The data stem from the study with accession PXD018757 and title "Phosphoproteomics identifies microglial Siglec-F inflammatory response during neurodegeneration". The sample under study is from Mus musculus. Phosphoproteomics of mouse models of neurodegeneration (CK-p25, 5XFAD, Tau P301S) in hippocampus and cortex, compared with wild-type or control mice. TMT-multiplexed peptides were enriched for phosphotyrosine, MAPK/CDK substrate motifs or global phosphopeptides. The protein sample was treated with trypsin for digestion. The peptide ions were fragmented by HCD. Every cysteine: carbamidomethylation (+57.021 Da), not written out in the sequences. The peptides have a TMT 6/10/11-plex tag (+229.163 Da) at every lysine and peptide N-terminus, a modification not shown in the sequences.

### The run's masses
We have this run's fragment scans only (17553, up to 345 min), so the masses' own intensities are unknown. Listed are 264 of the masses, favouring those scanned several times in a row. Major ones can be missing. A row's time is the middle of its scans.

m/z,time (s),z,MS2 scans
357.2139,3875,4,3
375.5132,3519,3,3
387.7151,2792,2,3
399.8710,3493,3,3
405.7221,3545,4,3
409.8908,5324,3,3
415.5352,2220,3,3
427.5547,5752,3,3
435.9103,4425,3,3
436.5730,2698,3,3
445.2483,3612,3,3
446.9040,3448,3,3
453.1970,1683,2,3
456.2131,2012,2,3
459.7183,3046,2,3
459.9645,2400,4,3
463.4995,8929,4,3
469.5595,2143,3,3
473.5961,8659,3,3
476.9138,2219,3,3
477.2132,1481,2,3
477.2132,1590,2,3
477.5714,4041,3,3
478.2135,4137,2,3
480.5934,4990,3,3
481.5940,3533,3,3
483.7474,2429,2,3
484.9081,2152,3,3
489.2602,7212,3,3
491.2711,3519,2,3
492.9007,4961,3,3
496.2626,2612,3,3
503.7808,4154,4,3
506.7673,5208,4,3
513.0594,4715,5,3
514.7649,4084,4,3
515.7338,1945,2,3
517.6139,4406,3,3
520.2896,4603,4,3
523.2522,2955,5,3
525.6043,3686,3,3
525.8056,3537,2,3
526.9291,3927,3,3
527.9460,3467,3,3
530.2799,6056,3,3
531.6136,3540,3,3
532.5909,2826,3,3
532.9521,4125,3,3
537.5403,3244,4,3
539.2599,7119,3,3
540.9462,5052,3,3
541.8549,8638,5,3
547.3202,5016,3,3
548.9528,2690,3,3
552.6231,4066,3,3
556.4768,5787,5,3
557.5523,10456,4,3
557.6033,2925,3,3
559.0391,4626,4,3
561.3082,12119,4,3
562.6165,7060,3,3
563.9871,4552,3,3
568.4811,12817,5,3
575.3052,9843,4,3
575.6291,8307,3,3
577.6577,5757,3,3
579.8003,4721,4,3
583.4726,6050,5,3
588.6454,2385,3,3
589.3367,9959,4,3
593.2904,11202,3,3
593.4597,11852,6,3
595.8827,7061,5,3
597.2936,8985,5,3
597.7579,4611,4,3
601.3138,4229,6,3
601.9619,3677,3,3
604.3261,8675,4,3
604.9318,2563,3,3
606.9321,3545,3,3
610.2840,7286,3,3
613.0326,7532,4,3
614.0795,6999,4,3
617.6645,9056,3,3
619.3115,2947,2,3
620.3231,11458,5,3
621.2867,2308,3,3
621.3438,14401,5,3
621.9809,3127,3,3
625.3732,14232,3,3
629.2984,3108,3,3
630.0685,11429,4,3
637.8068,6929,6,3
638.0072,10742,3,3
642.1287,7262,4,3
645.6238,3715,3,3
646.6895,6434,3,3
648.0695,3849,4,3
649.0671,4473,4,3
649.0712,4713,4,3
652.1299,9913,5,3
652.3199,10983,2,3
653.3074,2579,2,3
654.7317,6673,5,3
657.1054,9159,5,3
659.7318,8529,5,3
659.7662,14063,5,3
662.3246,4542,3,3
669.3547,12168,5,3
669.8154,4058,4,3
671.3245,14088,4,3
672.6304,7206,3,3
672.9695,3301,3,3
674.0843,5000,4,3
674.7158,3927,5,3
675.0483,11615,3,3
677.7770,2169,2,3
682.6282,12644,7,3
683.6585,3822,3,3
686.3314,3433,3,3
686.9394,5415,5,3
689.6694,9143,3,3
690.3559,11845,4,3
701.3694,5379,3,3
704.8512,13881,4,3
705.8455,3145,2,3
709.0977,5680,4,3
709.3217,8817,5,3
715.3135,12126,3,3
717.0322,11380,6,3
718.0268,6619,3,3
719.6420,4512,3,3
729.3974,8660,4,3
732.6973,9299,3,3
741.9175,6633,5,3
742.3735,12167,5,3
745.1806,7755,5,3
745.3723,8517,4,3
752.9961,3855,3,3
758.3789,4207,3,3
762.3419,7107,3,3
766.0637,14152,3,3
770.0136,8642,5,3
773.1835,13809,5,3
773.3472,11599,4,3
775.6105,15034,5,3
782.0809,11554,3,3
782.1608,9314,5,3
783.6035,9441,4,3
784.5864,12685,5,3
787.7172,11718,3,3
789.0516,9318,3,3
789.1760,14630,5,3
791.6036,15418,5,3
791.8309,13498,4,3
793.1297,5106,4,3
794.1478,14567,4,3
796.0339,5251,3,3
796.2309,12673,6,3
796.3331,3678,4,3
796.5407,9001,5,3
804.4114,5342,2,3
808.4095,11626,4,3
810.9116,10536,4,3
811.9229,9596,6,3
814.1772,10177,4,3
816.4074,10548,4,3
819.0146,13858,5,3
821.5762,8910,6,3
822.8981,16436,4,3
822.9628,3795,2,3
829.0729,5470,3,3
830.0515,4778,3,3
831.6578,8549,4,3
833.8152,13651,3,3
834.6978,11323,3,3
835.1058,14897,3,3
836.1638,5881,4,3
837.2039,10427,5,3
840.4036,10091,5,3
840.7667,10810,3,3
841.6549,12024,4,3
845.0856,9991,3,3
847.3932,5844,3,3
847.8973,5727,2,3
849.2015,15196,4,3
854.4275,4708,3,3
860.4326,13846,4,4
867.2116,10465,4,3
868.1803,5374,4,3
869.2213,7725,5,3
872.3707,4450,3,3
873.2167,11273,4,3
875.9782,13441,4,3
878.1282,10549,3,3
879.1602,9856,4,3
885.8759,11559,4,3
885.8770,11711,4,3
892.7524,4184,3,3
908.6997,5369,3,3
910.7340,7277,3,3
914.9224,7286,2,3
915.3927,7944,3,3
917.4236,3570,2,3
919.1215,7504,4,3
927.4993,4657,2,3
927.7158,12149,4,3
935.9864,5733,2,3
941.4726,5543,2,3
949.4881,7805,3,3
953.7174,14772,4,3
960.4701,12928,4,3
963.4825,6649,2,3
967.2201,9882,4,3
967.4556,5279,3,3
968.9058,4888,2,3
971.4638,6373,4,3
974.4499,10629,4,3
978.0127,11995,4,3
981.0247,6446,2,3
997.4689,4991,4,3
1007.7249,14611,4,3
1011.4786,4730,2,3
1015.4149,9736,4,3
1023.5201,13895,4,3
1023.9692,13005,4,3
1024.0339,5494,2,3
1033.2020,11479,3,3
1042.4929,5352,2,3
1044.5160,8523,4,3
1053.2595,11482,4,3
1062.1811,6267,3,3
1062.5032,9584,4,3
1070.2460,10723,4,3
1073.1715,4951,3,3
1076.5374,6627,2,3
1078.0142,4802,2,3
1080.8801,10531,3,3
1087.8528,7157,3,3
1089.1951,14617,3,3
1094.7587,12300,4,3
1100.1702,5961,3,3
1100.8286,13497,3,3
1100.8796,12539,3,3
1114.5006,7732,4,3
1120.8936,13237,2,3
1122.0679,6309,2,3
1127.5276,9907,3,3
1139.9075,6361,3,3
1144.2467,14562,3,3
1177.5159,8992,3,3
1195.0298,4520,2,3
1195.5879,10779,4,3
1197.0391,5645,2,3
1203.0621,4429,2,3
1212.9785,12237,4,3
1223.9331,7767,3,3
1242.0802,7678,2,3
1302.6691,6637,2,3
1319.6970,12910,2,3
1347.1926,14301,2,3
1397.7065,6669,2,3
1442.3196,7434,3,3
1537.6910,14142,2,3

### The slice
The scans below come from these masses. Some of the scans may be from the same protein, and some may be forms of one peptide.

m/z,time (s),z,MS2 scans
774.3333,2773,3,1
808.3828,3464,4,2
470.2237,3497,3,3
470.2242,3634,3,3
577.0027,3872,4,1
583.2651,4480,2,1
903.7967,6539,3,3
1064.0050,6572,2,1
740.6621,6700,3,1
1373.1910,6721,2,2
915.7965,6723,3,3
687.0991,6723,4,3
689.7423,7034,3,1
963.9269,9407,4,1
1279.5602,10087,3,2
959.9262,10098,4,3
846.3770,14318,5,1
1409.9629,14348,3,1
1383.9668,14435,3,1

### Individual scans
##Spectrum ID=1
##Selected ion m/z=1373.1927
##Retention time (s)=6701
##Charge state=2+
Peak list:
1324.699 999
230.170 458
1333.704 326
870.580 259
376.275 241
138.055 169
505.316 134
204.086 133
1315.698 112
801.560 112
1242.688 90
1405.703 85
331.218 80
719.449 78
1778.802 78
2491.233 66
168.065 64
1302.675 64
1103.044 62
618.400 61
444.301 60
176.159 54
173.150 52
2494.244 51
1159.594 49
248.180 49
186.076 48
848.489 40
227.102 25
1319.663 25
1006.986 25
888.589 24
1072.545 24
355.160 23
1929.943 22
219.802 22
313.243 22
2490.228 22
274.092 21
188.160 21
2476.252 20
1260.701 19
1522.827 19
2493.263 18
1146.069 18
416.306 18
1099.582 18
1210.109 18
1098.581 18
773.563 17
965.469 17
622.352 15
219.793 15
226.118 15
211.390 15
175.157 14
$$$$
Labelled peaks:
intact tag	230.170
b1	331.218
y1	376.275
a2	416.306
b2	444.301
y2	505.316
y3	618.400
y4	719.449
a3	773.563
b3	801.560
y5	848.489
b4-H3PO4	870.580
y7	1098.581
y7 iso1	1099.582
b7-H3PO4	1242.688
y10	1405.703
Ranking: {"TIKS(ph)PCDSGYSYETIEK": "likely", "TIKSPCDS(ph)GYSYETIEK": "unlikely", "TIKSPCDSGY(ph)SYETIEK": "unlikely"}
The doubt is over which residue is modified.

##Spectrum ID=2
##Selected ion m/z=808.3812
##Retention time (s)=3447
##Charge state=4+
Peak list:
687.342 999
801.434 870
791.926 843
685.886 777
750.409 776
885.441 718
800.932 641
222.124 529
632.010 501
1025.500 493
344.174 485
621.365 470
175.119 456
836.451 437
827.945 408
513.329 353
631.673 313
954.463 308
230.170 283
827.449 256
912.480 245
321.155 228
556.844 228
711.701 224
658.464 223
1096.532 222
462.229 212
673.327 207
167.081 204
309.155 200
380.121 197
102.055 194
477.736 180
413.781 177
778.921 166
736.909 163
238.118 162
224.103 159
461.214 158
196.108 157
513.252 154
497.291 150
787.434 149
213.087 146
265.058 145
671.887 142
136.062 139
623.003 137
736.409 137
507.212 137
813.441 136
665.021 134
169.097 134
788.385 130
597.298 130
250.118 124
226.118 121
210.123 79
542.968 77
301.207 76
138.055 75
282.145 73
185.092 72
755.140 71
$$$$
Labelled peaks:
immonium E	102.055
int(PA)	169.097
y1	175.119
int(PQ)	226.118
intact tag	230.170
int(S(ph)P)	265.058
b1	301.207
y6^2	344.174
b4^2	413.781
y4	462.229
y9-H3PO4^2	477.736
y10-H3PO4^2	513.252
b6^2	513.329
b7^2	556.844
y12-H3PO4^2	597.298
b8^2	621.365
b2	658.464
b9^2	685.886
y6	687.342
b10^2	750.409
y7	788.385
b11-H2O^2	791.926
b11^2	800.932
b11^2 iso1	801.434
b12-H2O^2	827.449
b12-NH3^2	827.945
b12^2	836.451
y8	885.441
y9-H3PO4	954.463
y10-H3PO4	1025.500
y11-H3PO4	1096.532
Ranking: {"AKPAAQSEEETATS(ph)PAAS(ph)PTPQSAER": "probable", "AKPAAQSEEETAT(ph)SPAAS(ph)PTPQSAER": "unlikely"}
The doubt is over which residue is modified.

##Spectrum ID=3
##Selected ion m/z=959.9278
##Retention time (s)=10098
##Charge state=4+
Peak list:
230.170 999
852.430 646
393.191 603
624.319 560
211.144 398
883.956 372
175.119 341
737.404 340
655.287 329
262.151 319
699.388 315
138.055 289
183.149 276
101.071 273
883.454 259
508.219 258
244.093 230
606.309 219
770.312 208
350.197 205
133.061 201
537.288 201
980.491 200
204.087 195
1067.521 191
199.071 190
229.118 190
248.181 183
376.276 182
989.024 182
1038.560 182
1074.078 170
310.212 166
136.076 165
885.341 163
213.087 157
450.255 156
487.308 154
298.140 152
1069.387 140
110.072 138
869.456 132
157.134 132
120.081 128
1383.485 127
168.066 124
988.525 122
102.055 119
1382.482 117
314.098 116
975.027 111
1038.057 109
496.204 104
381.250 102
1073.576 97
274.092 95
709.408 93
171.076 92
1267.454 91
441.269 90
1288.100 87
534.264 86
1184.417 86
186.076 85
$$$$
Labelled peaks:
immonium Q	101.071
immonium E	102.055
immonium F	120.081
immonium Y	136.076
y1	175.119
int(PL-CO)	183.149
int(PL)	211.144
int(PD)	213.087
int(LD)	229.118
intact tag	230.170
int(DQ)	244.093
y2	262.151
int(PLV)	310.212
int(PLVA)	381.250
y3	393.191
b2	450.255
int(EK)	487.308
y4	508.219
b3	537.288
b4-H2O	606.309
b4	624.319
y5	655.287
int(PDEK)	699.388
a5	709.408
b5	737.404
y6	770.312
b6	852.430
b12^2	883.454
b12^2 iso1	883.956
y7	885.341
b7	980.491
b14^2	988.525
b14^2 iso1	989.024
b15^2	1038.057
b15^2 iso1	1038.560
b8	1067.521
y9-H3PO4	1069.387
b16^2	1073.576
b16^2 iso1	1074.078
y10-H3PO4	1184.417
Ranking: {"GYSSLDQSPDEKPLVALDT(ph)DS(ph)DDDFDMSR": "confident"}

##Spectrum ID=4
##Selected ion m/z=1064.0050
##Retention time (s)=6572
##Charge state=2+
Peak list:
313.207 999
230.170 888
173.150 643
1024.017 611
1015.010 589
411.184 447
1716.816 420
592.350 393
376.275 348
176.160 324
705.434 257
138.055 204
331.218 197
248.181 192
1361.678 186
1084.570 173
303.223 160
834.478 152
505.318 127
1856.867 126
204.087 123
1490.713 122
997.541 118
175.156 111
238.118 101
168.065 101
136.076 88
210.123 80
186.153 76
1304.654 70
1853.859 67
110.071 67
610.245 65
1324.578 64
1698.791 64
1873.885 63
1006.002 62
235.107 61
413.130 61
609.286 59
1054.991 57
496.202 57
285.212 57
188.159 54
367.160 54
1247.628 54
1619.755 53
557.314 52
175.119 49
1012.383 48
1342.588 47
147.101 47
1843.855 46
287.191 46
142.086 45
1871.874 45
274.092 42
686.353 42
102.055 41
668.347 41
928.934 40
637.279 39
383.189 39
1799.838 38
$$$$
Labelled peaks:
immonium E	102.055
immonium Y	136.076
intact tag	230.170
y1	376.275
a1	383.189
b1	411.184
y2	505.318
y3	592.350
a3	609.286
b3	637.279
b4-H3PO4	668.347
y4	705.434
y5	834.478
y6	997.541
precursor-H3PO4^2	1015.010
precursor-H2O^2	1054.991
y7	1084.570
y8	1247.628
y9	1304.654
b10-H3PO4	1324.578
y10	1361.678
y11	1490.713
y12	1619.755
y13-H2O	1698.791
y13	1716.816
Ranking: {"T(ph)PEEGGYSYEISEK": "confident"}

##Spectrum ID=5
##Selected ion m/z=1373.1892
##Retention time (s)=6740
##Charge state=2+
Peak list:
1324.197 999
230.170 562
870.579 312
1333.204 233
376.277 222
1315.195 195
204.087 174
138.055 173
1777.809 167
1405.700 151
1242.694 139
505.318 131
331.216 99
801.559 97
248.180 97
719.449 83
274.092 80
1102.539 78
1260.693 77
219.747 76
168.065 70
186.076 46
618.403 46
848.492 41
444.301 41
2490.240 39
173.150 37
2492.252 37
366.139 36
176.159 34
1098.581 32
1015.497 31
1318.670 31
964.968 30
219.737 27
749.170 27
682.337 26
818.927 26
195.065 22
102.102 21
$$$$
Labelled peaks:
intact tag	230.170
b1	331.216
y1	376.277
b2	444.301
y2	505.318
y3	618.403
y4	719.449
b3	801.559
b11-H3PO4^2	818.927
y5	848.492
b4-H3PO4	870.579
b13-H3PO4^2	964.968
b14-H3PO4^2	1015.497
y7	1098.581
y15-H3PO4^2	1102.539
b7-H3PO4	1242.694
y9	1318.670
precursor-H3PO4^2	1324.197
y10	1405.700
y13	1777.809
Ranking: {"TIKS(ph)PCDSGYSYETIEK": "confident"}

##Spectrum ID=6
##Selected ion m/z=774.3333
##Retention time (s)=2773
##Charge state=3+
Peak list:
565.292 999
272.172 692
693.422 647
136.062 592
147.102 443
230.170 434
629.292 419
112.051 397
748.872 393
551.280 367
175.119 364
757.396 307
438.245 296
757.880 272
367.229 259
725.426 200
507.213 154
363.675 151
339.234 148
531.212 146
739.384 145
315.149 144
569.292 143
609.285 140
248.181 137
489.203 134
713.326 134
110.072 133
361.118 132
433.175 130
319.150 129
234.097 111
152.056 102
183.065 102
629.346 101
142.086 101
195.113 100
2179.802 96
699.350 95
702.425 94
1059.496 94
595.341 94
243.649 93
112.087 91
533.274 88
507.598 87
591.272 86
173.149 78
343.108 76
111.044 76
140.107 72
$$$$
Labelled peaks:
immonium H	110.072
immonium R-NH3	112.087
y1	175.119
intact tag	230.170
y2	272.172
b3^2	315.149
a1	339.234
y5-H2O^2	343.108
b4^2	363.675
b1	367.229
y4-H3PO4	438.245
b3-CH4SO	565.292
b3	629.292
Ranking: {"HM(ox)DPPPAPMQDRS(ph)PS(ph)PR": "probable"}

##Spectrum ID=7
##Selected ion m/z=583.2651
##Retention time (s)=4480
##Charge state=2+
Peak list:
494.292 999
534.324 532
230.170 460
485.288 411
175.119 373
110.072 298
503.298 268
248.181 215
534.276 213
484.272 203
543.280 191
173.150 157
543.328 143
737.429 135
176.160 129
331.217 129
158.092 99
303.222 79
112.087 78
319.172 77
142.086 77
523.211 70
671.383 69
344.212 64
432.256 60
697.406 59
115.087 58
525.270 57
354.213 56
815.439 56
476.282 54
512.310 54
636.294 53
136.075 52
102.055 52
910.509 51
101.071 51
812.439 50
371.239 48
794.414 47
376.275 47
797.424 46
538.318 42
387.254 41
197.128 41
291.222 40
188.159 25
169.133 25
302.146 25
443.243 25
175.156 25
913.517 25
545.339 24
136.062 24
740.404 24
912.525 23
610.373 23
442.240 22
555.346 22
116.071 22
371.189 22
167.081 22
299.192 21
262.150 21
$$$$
Labelled peaks:
immonium R-NH3	112.087
y1-NH3	158.092
y1	175.119
intact tag	230.170
y2	262.150
y3-NH3	302.146
y3	319.172
y4	432.256
b3-H3PO4	523.211
precursor-H3PO4^2	534.276
y5	545.339
b4-H3PO4	636.294
y7-H3PO4	671.383
Ranking: {"S(ph)GS(ph)IIGSR": "confident"}

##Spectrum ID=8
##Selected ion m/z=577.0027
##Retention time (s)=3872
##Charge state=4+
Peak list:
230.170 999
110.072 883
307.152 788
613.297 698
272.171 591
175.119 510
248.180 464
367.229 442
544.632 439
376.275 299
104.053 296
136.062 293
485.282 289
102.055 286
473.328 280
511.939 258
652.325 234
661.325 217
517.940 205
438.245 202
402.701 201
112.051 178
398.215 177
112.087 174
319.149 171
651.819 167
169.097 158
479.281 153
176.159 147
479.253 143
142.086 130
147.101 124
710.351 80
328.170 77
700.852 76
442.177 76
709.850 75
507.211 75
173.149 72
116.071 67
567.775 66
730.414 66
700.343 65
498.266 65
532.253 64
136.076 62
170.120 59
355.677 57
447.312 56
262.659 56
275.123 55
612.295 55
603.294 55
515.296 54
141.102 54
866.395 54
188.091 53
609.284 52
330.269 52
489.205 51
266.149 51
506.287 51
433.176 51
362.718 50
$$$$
Against scan 6, the neutral mass is about 16.00 Da lighter. Shared peaks include scan 6's b1, y1 and y2. Shifted by that mass, divided by the ion's charge: that scan's b3 to 613.297, b3^2 to 307.152, b4^2 to 355.677.
Labelled peaks:
immonium M	104.053
immonium H	110.072
immonium R-NH3	112.087
y1	175.119
intact tag	230.170
int(PPA)	266.149
y2	272.171
b3^2	307.152
b4^2	355.677
b1	367.229
y4-H3PO4	438.245
b2	498.266
b3	613.297
b4	710.351
Ranking: {"HMDPPPAPMQDRS(ph)PS(ph)PR": "probable"}

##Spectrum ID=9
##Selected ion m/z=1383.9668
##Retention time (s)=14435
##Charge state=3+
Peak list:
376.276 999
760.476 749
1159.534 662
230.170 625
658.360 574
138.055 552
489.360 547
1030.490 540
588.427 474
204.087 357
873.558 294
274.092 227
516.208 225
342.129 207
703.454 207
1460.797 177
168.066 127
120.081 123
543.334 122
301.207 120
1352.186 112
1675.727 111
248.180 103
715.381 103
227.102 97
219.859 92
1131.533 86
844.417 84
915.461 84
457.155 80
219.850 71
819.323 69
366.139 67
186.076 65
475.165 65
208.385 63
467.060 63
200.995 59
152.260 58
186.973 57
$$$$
Labelled peaks:
immonium F	120.081
int(EP)	227.102
intact tag	230.170
b1	301.207
int(DEP)	342.129
y1	376.276
int(DPED)	457.155
int(SEEE)	475.165
y2	489.360
b3	543.334
y3	588.427
b4	658.360
y4	703.454
b5	715.381
y5	760.476
b6	844.417
y6	873.558
b7	915.461
b8	1030.490
a9	1131.533
b9	1159.534
y11	1460.797
Ranking: {"ALEN(deam)GEADEPS(ph)FSDPEDFVDDVSEEELLGDVLK at M+1": "probable"}

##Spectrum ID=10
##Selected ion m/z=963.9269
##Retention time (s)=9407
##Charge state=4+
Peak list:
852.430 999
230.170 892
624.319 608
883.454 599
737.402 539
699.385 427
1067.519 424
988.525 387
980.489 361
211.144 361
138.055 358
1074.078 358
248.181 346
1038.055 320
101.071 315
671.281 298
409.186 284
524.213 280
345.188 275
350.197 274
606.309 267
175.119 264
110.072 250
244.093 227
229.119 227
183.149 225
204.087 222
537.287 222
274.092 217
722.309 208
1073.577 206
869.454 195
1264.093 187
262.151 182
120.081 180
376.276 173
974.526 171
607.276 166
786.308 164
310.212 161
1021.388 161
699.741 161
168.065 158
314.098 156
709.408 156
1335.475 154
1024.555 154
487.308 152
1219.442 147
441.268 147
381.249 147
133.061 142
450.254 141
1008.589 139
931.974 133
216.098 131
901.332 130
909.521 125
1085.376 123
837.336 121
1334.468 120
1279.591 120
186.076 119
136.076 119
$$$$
Against scan 3, the neutral mass is about 16.00 Da heavier. The peaks in common include that scan's b7, b8, b12^2, b14^2, b15^2, b16^2, y1 and y2. Shifted by that mass: scan 3's y3 to 409.186, y4 to 524.213, y5 to 671.281, y6 to 786.308, y7 to 901.332.
Labelled peaks:
immonium Q	101.071
immonium F	120.081
immonium Y	136.076
y1	175.119
int(PL-CO)	183.149
int(PL)	211.144
int(QS)	216.098
int(LD)	229.119
intact tag	230.170
int(DQ)	244.093
y2	262.151
int(PLV)	310.212
y3-CH4SO	345.188
int(PLVA)	381.249
y3	409.186
b2	450.254
int(EK)	487.308
y4	524.213
b3	537.287
b4-H2O	606.309
b4	624.319
y5	671.281
int(PDEK)	699.385
a5	709.408
y6-CH4SO	722.309
b5	737.402
y6	786.308
y7-CH4SO	837.336
b6	852.430
b12^2	883.454
y7	901.332
int(PDEKPL)	909.521
b13^2	931.974
b7	980.489
b14^2	988.525
b15^2	1038.055
b8	1067.519
b16^2	1073.577
b16^2 iso1	1074.078
y9-H3PO4	1085.376
b10	1279.591
Ranking: {"GYSSLDQSPDEKPLVALDT(ph)DS(ph)DDDFDM(ox)SR": "confident"}

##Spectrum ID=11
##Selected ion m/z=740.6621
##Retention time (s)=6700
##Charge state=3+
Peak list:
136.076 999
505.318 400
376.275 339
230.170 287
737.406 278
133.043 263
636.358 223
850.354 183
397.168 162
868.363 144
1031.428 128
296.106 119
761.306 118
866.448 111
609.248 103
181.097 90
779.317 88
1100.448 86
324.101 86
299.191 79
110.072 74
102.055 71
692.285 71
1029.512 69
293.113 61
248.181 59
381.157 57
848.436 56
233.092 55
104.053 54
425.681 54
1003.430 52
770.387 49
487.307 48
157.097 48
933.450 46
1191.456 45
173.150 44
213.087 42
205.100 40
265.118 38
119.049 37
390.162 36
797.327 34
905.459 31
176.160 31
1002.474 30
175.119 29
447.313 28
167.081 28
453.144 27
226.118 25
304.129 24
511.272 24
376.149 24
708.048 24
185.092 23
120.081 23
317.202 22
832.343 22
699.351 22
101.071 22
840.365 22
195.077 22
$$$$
Labelled peaks:
immonium E	102.055
immonium M	104.053
immonium C(cam)	133.043
immonium Y	136.076
int(PD-CO)	185.092
int(PD)	213.087
intact tag	230.170
int(YE-CO)	265.118
int(YE)	293.113
int(YC-CO)	296.106
int(YC)	324.101
y1	376.275
b1	397.168
int(CYE)	453.144
y2-H2O	487.307
y2	505.318
b3-H3PO4	511.272
b3	609.248
y3	636.358
b4-H2O	692.285
b5-H3PO4	699.351
y4	737.406
b6-H3PO4	770.387
b5-H2O	779.317
b5	797.327
a6	840.365
y5-H2O	848.436
b6-H2O	850.354
y5	866.448
b6	868.363
b7-H3PO4	933.450
a7	1003.430
y6	1029.512
b7	1031.428
b8	1191.456
Ranking: {"S(ph)PDTSAYCYETMEK": "confident"}

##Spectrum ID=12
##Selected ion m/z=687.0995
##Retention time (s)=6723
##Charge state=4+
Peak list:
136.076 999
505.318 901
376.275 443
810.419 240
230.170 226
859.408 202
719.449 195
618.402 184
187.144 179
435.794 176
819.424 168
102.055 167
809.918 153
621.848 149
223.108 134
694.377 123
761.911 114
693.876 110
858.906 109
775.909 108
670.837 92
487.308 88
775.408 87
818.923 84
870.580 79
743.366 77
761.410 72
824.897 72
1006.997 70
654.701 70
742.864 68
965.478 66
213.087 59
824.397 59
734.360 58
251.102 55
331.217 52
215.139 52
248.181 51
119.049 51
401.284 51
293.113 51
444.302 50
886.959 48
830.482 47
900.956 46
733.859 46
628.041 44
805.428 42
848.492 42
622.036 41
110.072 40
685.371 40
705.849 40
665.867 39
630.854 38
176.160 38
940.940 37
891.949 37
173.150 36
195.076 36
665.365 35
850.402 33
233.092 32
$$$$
Same neutral mass as scan 5, at another charge and at about the same time. The peaks in common include scan 5's b1, b2, y1, y2, y3, y4 and y5.
Labelled peaks:
immonium E	102.055
immonium Y	136.076
int(TI-CO)	187.144
int(TI)	215.139
int(YS-CO)	223.108
intact tag	230.170
int(YS-H2O)	233.092
int(YS)	251.102
int(YE)	293.113
b1	331.217
y1	376.275
b3^2	401.284
b4-H3PO4^2	435.794
b2	444.302
y2-H2O	487.308
y2	505.318
y3	618.402
b7-H3PO4^2	621.848
b8-H3PO4^2	665.365
b8-H3PO4^2 iso1	665.867
b7^2	670.837
b9-H3PO4^2	693.876
b9-H3PO4^2 iso1	694.377
y4	719.449
b9-H2O^2	733.859
b9-H2O^2 iso1	734.360
b9^2	742.864
b9^2 iso1	743.366
b10-H3PO4^2	775.408
b10-H3PO4^2 iso1	775.909
b11-H3PO4^2	818.923
b10^2	824.397
b10^2 iso1	824.897
y5-H2O	830.482
y5	848.492
b11-H2O^2	858.906
b11-H2O^2 iso1	859.408
b4-H3PO4	870.580
Ranking: {"TIKS(ph)PCDSGYSYETIEK": "confident"}

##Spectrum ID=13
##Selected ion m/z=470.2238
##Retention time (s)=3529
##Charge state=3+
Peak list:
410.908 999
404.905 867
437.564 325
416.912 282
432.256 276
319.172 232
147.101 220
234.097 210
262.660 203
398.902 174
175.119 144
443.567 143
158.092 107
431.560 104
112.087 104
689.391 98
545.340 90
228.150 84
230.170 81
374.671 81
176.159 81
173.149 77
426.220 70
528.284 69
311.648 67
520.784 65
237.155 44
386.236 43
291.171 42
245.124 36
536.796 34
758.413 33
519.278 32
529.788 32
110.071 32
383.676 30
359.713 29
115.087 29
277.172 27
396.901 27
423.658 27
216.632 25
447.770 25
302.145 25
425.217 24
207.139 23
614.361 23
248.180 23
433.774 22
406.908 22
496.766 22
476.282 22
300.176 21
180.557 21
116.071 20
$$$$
Compared with scan 7, this peptide measures about 243.13 Da heavier. Shared peaks include that scan's y1, y3, y4 and y5.
Labelled peaks:
immonium R-NH3	112.087
y1-NH3	158.092
y1	175.119
y4^2	216.632
b2-H3PO4^2	228.150
intact tag	230.170
y2-NH3	245.124
y3-NH3	302.145
b3-H3PO4^2	311.648
y3	319.172
b5-H3PO4^2	383.676
b5-H2O^2	423.658
y4	432.256
precursor-H3PO4^3	437.564
y5	545.340
y6-H2O	614.361
y7	689.391
y8-H3PO4	758.413
Ranking: {"S(ph)RS(ph)GSIIGSR": "possible", "S(ph)RSGS(ph)IIGSR": "unlikely"}
The doubt is over which residue is modified.

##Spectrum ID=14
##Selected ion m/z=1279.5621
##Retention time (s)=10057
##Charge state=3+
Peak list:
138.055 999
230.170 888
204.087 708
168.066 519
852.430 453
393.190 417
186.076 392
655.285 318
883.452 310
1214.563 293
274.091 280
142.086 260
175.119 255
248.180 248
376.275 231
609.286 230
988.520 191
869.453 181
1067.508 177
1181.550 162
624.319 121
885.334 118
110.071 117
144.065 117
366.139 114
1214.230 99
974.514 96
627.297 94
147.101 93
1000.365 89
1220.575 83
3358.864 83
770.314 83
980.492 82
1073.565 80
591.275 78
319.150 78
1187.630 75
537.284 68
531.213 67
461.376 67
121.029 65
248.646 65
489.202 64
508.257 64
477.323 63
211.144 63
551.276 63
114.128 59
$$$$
Same neutral mass as scan 3, at another charge. Recurring here: scan 3's b12^2, b14^2, b16^2, y1, y3, y5, y6 and y7.
Labelled peaks:
y1	175.119
intact tag	230.170
y3	393.190
b3	537.284
b4	624.319
y5	655.285
y6	770.314
b6	852.430
b12^2	883.452
y7	885.334
b7	980.492
b14^2	988.520
y8	1000.365
b8	1067.508
b16^2	1073.565
b18^2	1187.630
Ranking: {"GYSSLDQSPDEKPLVALDT(ph)DS(ph)DDDFDMSR": "confident"}

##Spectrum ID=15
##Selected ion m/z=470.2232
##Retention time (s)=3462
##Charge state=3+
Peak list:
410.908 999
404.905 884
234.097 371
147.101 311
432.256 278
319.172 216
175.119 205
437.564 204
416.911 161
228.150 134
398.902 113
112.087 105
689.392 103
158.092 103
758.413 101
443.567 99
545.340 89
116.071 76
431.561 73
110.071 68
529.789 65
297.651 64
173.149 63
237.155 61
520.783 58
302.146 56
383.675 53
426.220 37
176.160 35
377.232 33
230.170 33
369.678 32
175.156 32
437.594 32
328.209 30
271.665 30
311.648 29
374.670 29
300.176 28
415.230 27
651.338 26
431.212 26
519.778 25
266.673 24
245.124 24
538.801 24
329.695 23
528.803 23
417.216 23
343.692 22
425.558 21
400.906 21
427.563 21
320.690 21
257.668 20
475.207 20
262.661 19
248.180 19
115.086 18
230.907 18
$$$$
Relative to scan 7, this peptide measures about 243.13 Da heavier. The peaks in common include that scan's y1, y3, y4 and y5.
Labelled peaks:
immonium R-NH3	112.087
y1-NH3	158.092
y1	175.119
b2-H3PO4^2	228.150
intact tag	230.170
y2-NH3	245.124
y3-NH3	302.146
b3-H3PO4^2	311.648
y3	319.172
b5-H3PO4^2	383.675
y4-NH3	415.230
y4	432.256
precursor-H3PO4^3	437.564
y5	545.340
y7	689.392
y8-H3PO4	758.413
Ranking: {"S(ph)RS(ph)GSIIGSR": "likely", "S(ph)RSGS(ph)IIGSR": "unlikely"}
The doubt is over which residue is modified.

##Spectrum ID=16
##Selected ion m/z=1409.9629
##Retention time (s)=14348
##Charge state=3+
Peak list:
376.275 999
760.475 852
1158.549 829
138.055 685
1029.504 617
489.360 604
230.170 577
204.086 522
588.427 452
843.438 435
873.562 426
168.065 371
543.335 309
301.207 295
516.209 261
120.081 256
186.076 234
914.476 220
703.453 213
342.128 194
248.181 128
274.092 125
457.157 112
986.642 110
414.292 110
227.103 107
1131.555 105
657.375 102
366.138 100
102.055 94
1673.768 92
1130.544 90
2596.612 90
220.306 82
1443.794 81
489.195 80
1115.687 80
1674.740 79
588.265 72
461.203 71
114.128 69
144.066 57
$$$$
Labelled peaks:
immonium E	102.055
immonium F	120.081
int(EP)	227.103
intact tag	230.170
b1	301.207
int(DEP)	342.128
y1	376.275
b2	414.292
int(DPED)	457.157
int(PEDF)	489.195
y2	489.360
b3	543.335
int(PEDFV)	588.265
y3	588.427
b4	657.375
y4	703.453
y5	760.475
b6	843.438
y6	873.562
b7	914.476
y7	986.642
b8	1029.504
y8	1115.687
a9	1130.544
y18-H3PO4^2	1131.555
b9	1158.549
Ranking: {"ALENGEADEPS(ph)FSDPEDFVDDVS(ph)EEELLGDVLK": "possible", "ALENGEADEPSFS(ph)DPEDFVDDVS(ph)EEELLGDVLK": "unlikely", "ALENGEADEPS(ph)FS(ph)DPEDFVDDVSEEELLGDVLK": "unlikely"}
The doubt is over which residue is modified.

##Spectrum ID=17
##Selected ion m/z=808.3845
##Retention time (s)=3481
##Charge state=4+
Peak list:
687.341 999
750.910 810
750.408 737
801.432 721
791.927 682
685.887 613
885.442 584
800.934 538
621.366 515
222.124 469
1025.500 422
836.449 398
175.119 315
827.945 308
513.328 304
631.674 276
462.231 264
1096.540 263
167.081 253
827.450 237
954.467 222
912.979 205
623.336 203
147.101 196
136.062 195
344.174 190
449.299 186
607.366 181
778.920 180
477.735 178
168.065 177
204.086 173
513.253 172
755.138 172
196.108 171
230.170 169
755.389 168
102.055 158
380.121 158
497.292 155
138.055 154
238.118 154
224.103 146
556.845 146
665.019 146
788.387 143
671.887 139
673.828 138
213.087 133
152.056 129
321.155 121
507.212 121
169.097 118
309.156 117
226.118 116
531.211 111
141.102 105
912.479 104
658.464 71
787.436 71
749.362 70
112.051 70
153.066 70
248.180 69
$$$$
The same precursor as scan 2. The peaks in common include that scan's b11^2, b12^2, y1, y4, y6, y6^2, y7 and y8.
Labelled peaks:
immonium E	102.055
int(PA-CO)	141.102
int(PA)	169.097
y1	175.119
int(PQ)	226.118
intact tag	230.170
y6^2	344.174
b5^2	449.299
y4	462.231
y9-H3PO4^2	477.735
y10-H3PO4^2	513.253
b6^2	513.328
b7^2	556.845
b8^2	621.366
b2	658.464
b9^2	685.887
y6	687.341
b10^2	750.408
b10^2 iso1	750.910
y7	788.387
b11-H2O^2	791.927
b11^2	800.934
b11^2 iso1	801.432
b12-H2O^2	827.450
b12-NH3^2	827.945
b12^2	836.449
y8	885.442
y9-H3PO4	954.467
y10-H3PO4	1025.500
y11-H3PO4	1096.540
Ranking: {"AKPAAQSEEETATS(ph)PAAS(ph)PTPQSAER": "probable", "AKPAAQSEEETAT(ph)SPAAS(ph)PTPQSAER": "unlikely", "AKPAAQSEEET(ph)ATSPAAS(ph)PTPQSAER": "unlikely"}
The doubt is over which residue is modified.

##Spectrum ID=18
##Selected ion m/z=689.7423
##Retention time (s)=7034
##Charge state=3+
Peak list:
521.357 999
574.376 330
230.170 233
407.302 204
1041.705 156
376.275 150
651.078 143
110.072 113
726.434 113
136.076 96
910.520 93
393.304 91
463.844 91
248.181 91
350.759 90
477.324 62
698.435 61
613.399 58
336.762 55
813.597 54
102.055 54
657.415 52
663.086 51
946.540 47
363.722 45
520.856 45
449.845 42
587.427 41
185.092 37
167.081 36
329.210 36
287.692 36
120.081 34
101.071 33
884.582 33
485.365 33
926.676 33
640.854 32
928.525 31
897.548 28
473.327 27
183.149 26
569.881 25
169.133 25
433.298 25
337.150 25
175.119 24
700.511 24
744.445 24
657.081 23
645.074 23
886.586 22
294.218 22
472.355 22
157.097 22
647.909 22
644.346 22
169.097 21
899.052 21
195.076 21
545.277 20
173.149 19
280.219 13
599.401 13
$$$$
Labelled peaks:
int(PS-CO)	157.097
int(PS-H2O)	167.081
int(PS)	185.092
intact tag	230.170
y3^2	287.692
b1^2	294.218
y4-H3PO4^2	329.210
b2^2	350.759
y1	376.275
b3^2	407.302
b4^2	463.844
y2	477.324
b5^2	521.357
b6^2	569.881
y3	574.376
b1	587.427
b7^2	613.399
b8-H2O^2	647.909
precursor-H3PO4^3	657.081
y4-H3PO4	657.415
b9-H3PO4^2	698.435
b2	700.511
y5-H3PO4	744.445
b3	813.597
b4	926.676
y7-H3PO4	928.525
b5	1041.705
Ranking: {"KLLLDPSST(ph)PTK": "probable", "KLLLDPSS(ph)TPTK": "unlikely"}
The doubt is over which residue is modified.

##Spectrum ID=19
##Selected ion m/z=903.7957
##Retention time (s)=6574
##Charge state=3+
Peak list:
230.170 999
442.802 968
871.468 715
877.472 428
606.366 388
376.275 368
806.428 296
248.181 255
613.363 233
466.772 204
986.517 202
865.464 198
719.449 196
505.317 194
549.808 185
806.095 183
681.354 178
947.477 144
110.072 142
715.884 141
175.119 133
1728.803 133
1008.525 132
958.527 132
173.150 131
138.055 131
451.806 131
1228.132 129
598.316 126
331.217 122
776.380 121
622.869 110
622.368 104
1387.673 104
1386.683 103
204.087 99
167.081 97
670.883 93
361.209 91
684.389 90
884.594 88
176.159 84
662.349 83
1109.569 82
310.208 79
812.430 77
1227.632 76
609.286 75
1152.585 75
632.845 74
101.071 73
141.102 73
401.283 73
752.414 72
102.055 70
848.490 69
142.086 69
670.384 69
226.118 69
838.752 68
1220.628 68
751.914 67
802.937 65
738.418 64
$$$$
Labelled peaks:
immonium E	102.055
intact tag	230.170
b1	331.217
y1	376.275
b3^2	401.283
b4-H3PO4^2	442.802
y2	505.317
y3	606.366
b7-H3PO4^2	613.363
b7^2	662.349
b9-H3PO4^2	670.384
b9-H3PO4^2 iso1	670.883
y4	719.449
b10-H3PO4^2	751.914
b10-H3PO4^2 iso1	752.414
y5	848.490
b4-H3PO4	884.594
y6	1008.525
y7	1109.569
y10	1386.683
Ranking: {"TIKT(ph)PEDGGYTCEITEK": "confident"}

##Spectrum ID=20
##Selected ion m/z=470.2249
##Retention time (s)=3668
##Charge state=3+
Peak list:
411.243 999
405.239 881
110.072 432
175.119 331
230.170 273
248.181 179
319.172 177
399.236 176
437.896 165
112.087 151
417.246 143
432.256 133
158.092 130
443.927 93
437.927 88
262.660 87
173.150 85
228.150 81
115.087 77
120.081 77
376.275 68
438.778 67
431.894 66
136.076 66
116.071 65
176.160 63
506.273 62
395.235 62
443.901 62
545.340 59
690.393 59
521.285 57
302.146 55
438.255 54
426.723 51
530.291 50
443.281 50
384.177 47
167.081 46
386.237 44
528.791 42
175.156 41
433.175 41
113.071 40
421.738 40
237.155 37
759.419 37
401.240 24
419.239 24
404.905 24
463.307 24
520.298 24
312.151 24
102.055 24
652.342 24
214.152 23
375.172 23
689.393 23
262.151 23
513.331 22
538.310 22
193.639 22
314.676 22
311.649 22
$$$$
Against scan 7, the neutral mass is about 243.14 Da heavier. The peaks in common include that scan's y1, y2, y3, y4 and y5.
Labelled peaks:
immonium R-NH3	112.087
y1-NH3	158.092
y1	175.119
b2-H3PO4^2	228.150
intact tag	230.170
y2	262.151
y3-NH3	302.146
b3-H3PO4^2	311.649
y3	319.172
y4	432.256
y5	545.340
y7	689.393
Ranking: {"S(ph)RS(ph)GSIIGSR": "probable"}

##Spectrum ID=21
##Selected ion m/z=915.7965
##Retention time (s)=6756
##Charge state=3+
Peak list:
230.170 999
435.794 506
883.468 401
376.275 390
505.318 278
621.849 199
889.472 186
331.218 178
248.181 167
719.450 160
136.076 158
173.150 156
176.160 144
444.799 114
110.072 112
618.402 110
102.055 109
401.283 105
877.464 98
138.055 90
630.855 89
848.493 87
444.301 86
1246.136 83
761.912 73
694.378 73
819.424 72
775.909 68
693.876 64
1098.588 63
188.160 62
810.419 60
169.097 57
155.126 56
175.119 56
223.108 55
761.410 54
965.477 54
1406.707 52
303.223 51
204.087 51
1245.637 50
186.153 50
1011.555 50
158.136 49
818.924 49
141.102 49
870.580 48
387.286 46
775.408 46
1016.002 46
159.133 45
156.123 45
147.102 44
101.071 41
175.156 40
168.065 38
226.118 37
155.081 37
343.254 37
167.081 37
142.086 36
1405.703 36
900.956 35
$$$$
Same neutral mass as scan 12, in a different charge state. Recurring here: that scan's b1, b2, b3^2, y1, y2, y3, y4 and y5.
Labelled peaks:
immonium E	102.055
immonium Y	136.076
intact tag	230.170
a1	303.223
b1	331.218
y1	376.275
b3^2	401.283
b4-H3PO4^2	435.794
b2	444.301
y2	505.318
y3	618.402
b7-H3PO4^2	621.849
b9-H3PO4^2	693.876
b9-H3PO4^2 iso1	694.378
y4	719.450
b10-H3PO4^2	775.408
b10-H3PO4^2 iso1	775.909
b11-H3PO4^2	818.924
b11-H3PO4^2 iso1	819.424
y5	848.493
b4-H3PO4	870.580
y6	1011.555
y7	1098.588
y10	1405.703
y10 iso1	1406.707
Ranking: {"TIKS(ph)PCDSGYSYETIEK": "confident"}

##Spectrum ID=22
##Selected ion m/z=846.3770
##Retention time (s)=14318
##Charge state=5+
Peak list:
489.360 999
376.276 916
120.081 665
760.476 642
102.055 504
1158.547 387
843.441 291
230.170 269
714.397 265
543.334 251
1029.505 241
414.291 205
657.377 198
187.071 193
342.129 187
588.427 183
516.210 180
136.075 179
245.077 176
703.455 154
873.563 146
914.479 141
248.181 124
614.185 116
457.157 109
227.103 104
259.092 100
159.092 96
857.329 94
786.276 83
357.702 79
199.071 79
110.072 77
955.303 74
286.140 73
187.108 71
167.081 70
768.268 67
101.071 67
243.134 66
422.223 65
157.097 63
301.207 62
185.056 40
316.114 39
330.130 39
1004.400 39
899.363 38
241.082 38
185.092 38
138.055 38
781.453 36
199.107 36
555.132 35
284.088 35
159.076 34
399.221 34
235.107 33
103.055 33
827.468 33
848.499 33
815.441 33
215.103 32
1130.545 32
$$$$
Labelled peaks:
immonium E	102.055
immonium F	120.081
int(GE-CO)	159.076
int(GE)	187.071
int(VS)	187.108
int(EP-CO)	199.107
int(VD)	215.103
int(EP)	227.103
intact tag	230.170
int(EE-H2O)	241.082
int(LE)	243.134
int(DE)	245.077
int(EE)	259.092
int(LGD)	286.140
b1	301.207
int(EAD)	316.114
int(VDD)	330.130
int(DEP)	342.129
y1	376.276
int(LLGD)	399.221
b2	414.291
int(DPED)	457.157
y2	489.360
b3	543.334
y3	588.427
b4	657.377
y4	703.455
b5	714.397
y5	760.476
a6	815.441
b6	843.441
y6	873.563
b7	914.479
b8	1029.505
a9	1130.545
b9	1158.547
Ranking: {"ALENGEADEPS(ph)FS(ph)DPEDFVDDVSEEELLGDVLK": "unlikely", "ALENGEADEPS(ph)FSDPEDFVDDVS(ph)EEELLGDVLK": "unlikely", "ALENGEADEPSFS(ph)DPEDFVDDVS(ph)EEELLGDVLK": "unlikely"}
The doubt is over which residue is modified.

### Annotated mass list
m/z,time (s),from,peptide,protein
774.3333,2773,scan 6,HM(ox)DPPPAPMQDRS(ph)PS(ph)PR,Map1b
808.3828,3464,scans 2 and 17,AKPAAQSEEETATS(ph)PAAS(ph)PTPQSAER (site uncertain),Eif3b
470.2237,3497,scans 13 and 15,S(ph)RS(ph)GSIIGSR (site uncertain),Srsf7
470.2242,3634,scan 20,S(ph)RS(ph)GSIIGSR,Srsf7
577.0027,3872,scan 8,HMDPPPAPMQDRS(ph)PS(ph)PR,Map1b
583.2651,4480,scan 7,S(ph)GS(ph)IIGSR,Srsf7
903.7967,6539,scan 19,TIKT(ph)PEDGGYTCEITEK,Map1b
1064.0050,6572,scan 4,T(ph)PEEGGYSYEISEK,Map1b
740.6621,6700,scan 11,S(ph)PDTSAYCYETMEK,Map1b
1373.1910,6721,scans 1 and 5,TIKS(ph)PCDSGYSYETIEK,Map1b
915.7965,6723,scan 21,TIKS(ph)PCDSGYSYETIEK,Map1b
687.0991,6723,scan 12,TIKS(ph)PCDSGYSYETIEK,Map1b
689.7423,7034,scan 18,KLLLDPSST(ph)PTK (site uncertain),Lamtor1
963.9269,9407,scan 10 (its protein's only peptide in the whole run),GYSSLDQSPDEKPLVALDT(ph)DS(ph)DDDFDM(ox)SR,Fam219a (rests on one peptide)
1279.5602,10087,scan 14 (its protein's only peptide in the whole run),GYSSLDQSPDEKPLVALDT(ph)DS(ph)DDDFDMSR,Fam219a (rests on one peptide)
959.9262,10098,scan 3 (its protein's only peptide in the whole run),GYSSLDQSPDEKPLVALDT(ph)DS(ph)DDDFDMSR,Fam219a (rests on one peptide)
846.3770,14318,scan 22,ALENGEADEPS(ph)FS(ph)DPEDFVDDVSEEELLGDVLK (site uncertain),Eif3b
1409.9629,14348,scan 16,ALENGEADEPS(ph)FSDPEDFVDDVS(ph)EEELLGDVLK (site uncertain),Eif3b
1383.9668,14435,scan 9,ALEN(deam)GEADEPS(ph)FSDPEDFVDDVSEEELLGDVLK at M+1,Eif3b

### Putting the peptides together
- Scans 1, 4, 5, 6, 8, 11, 12, 19 and 21: 5 peptides of Microtubule-associated protein 1B (Map1b, P14873). These scans cover residues 1908-1941, 1945-1958, 2030-2043 and 2193-2209 of its 2464 residues.
- Scans 2, 9, 16, 17 and 22: 2 peptides of Eukaryotic translation initiation factor 3 subunit B (Eif3b, Q8JZQ9). These scans cover residues 62-87 and 131-163 of its 803 residues.
- Scans 7, 13, 15 and 20: 2 peptides of Serine/arginine-rich splicing factor 7 (Srsf7, Q8BL97). These scans cover residues 208-217 of its 267 residues.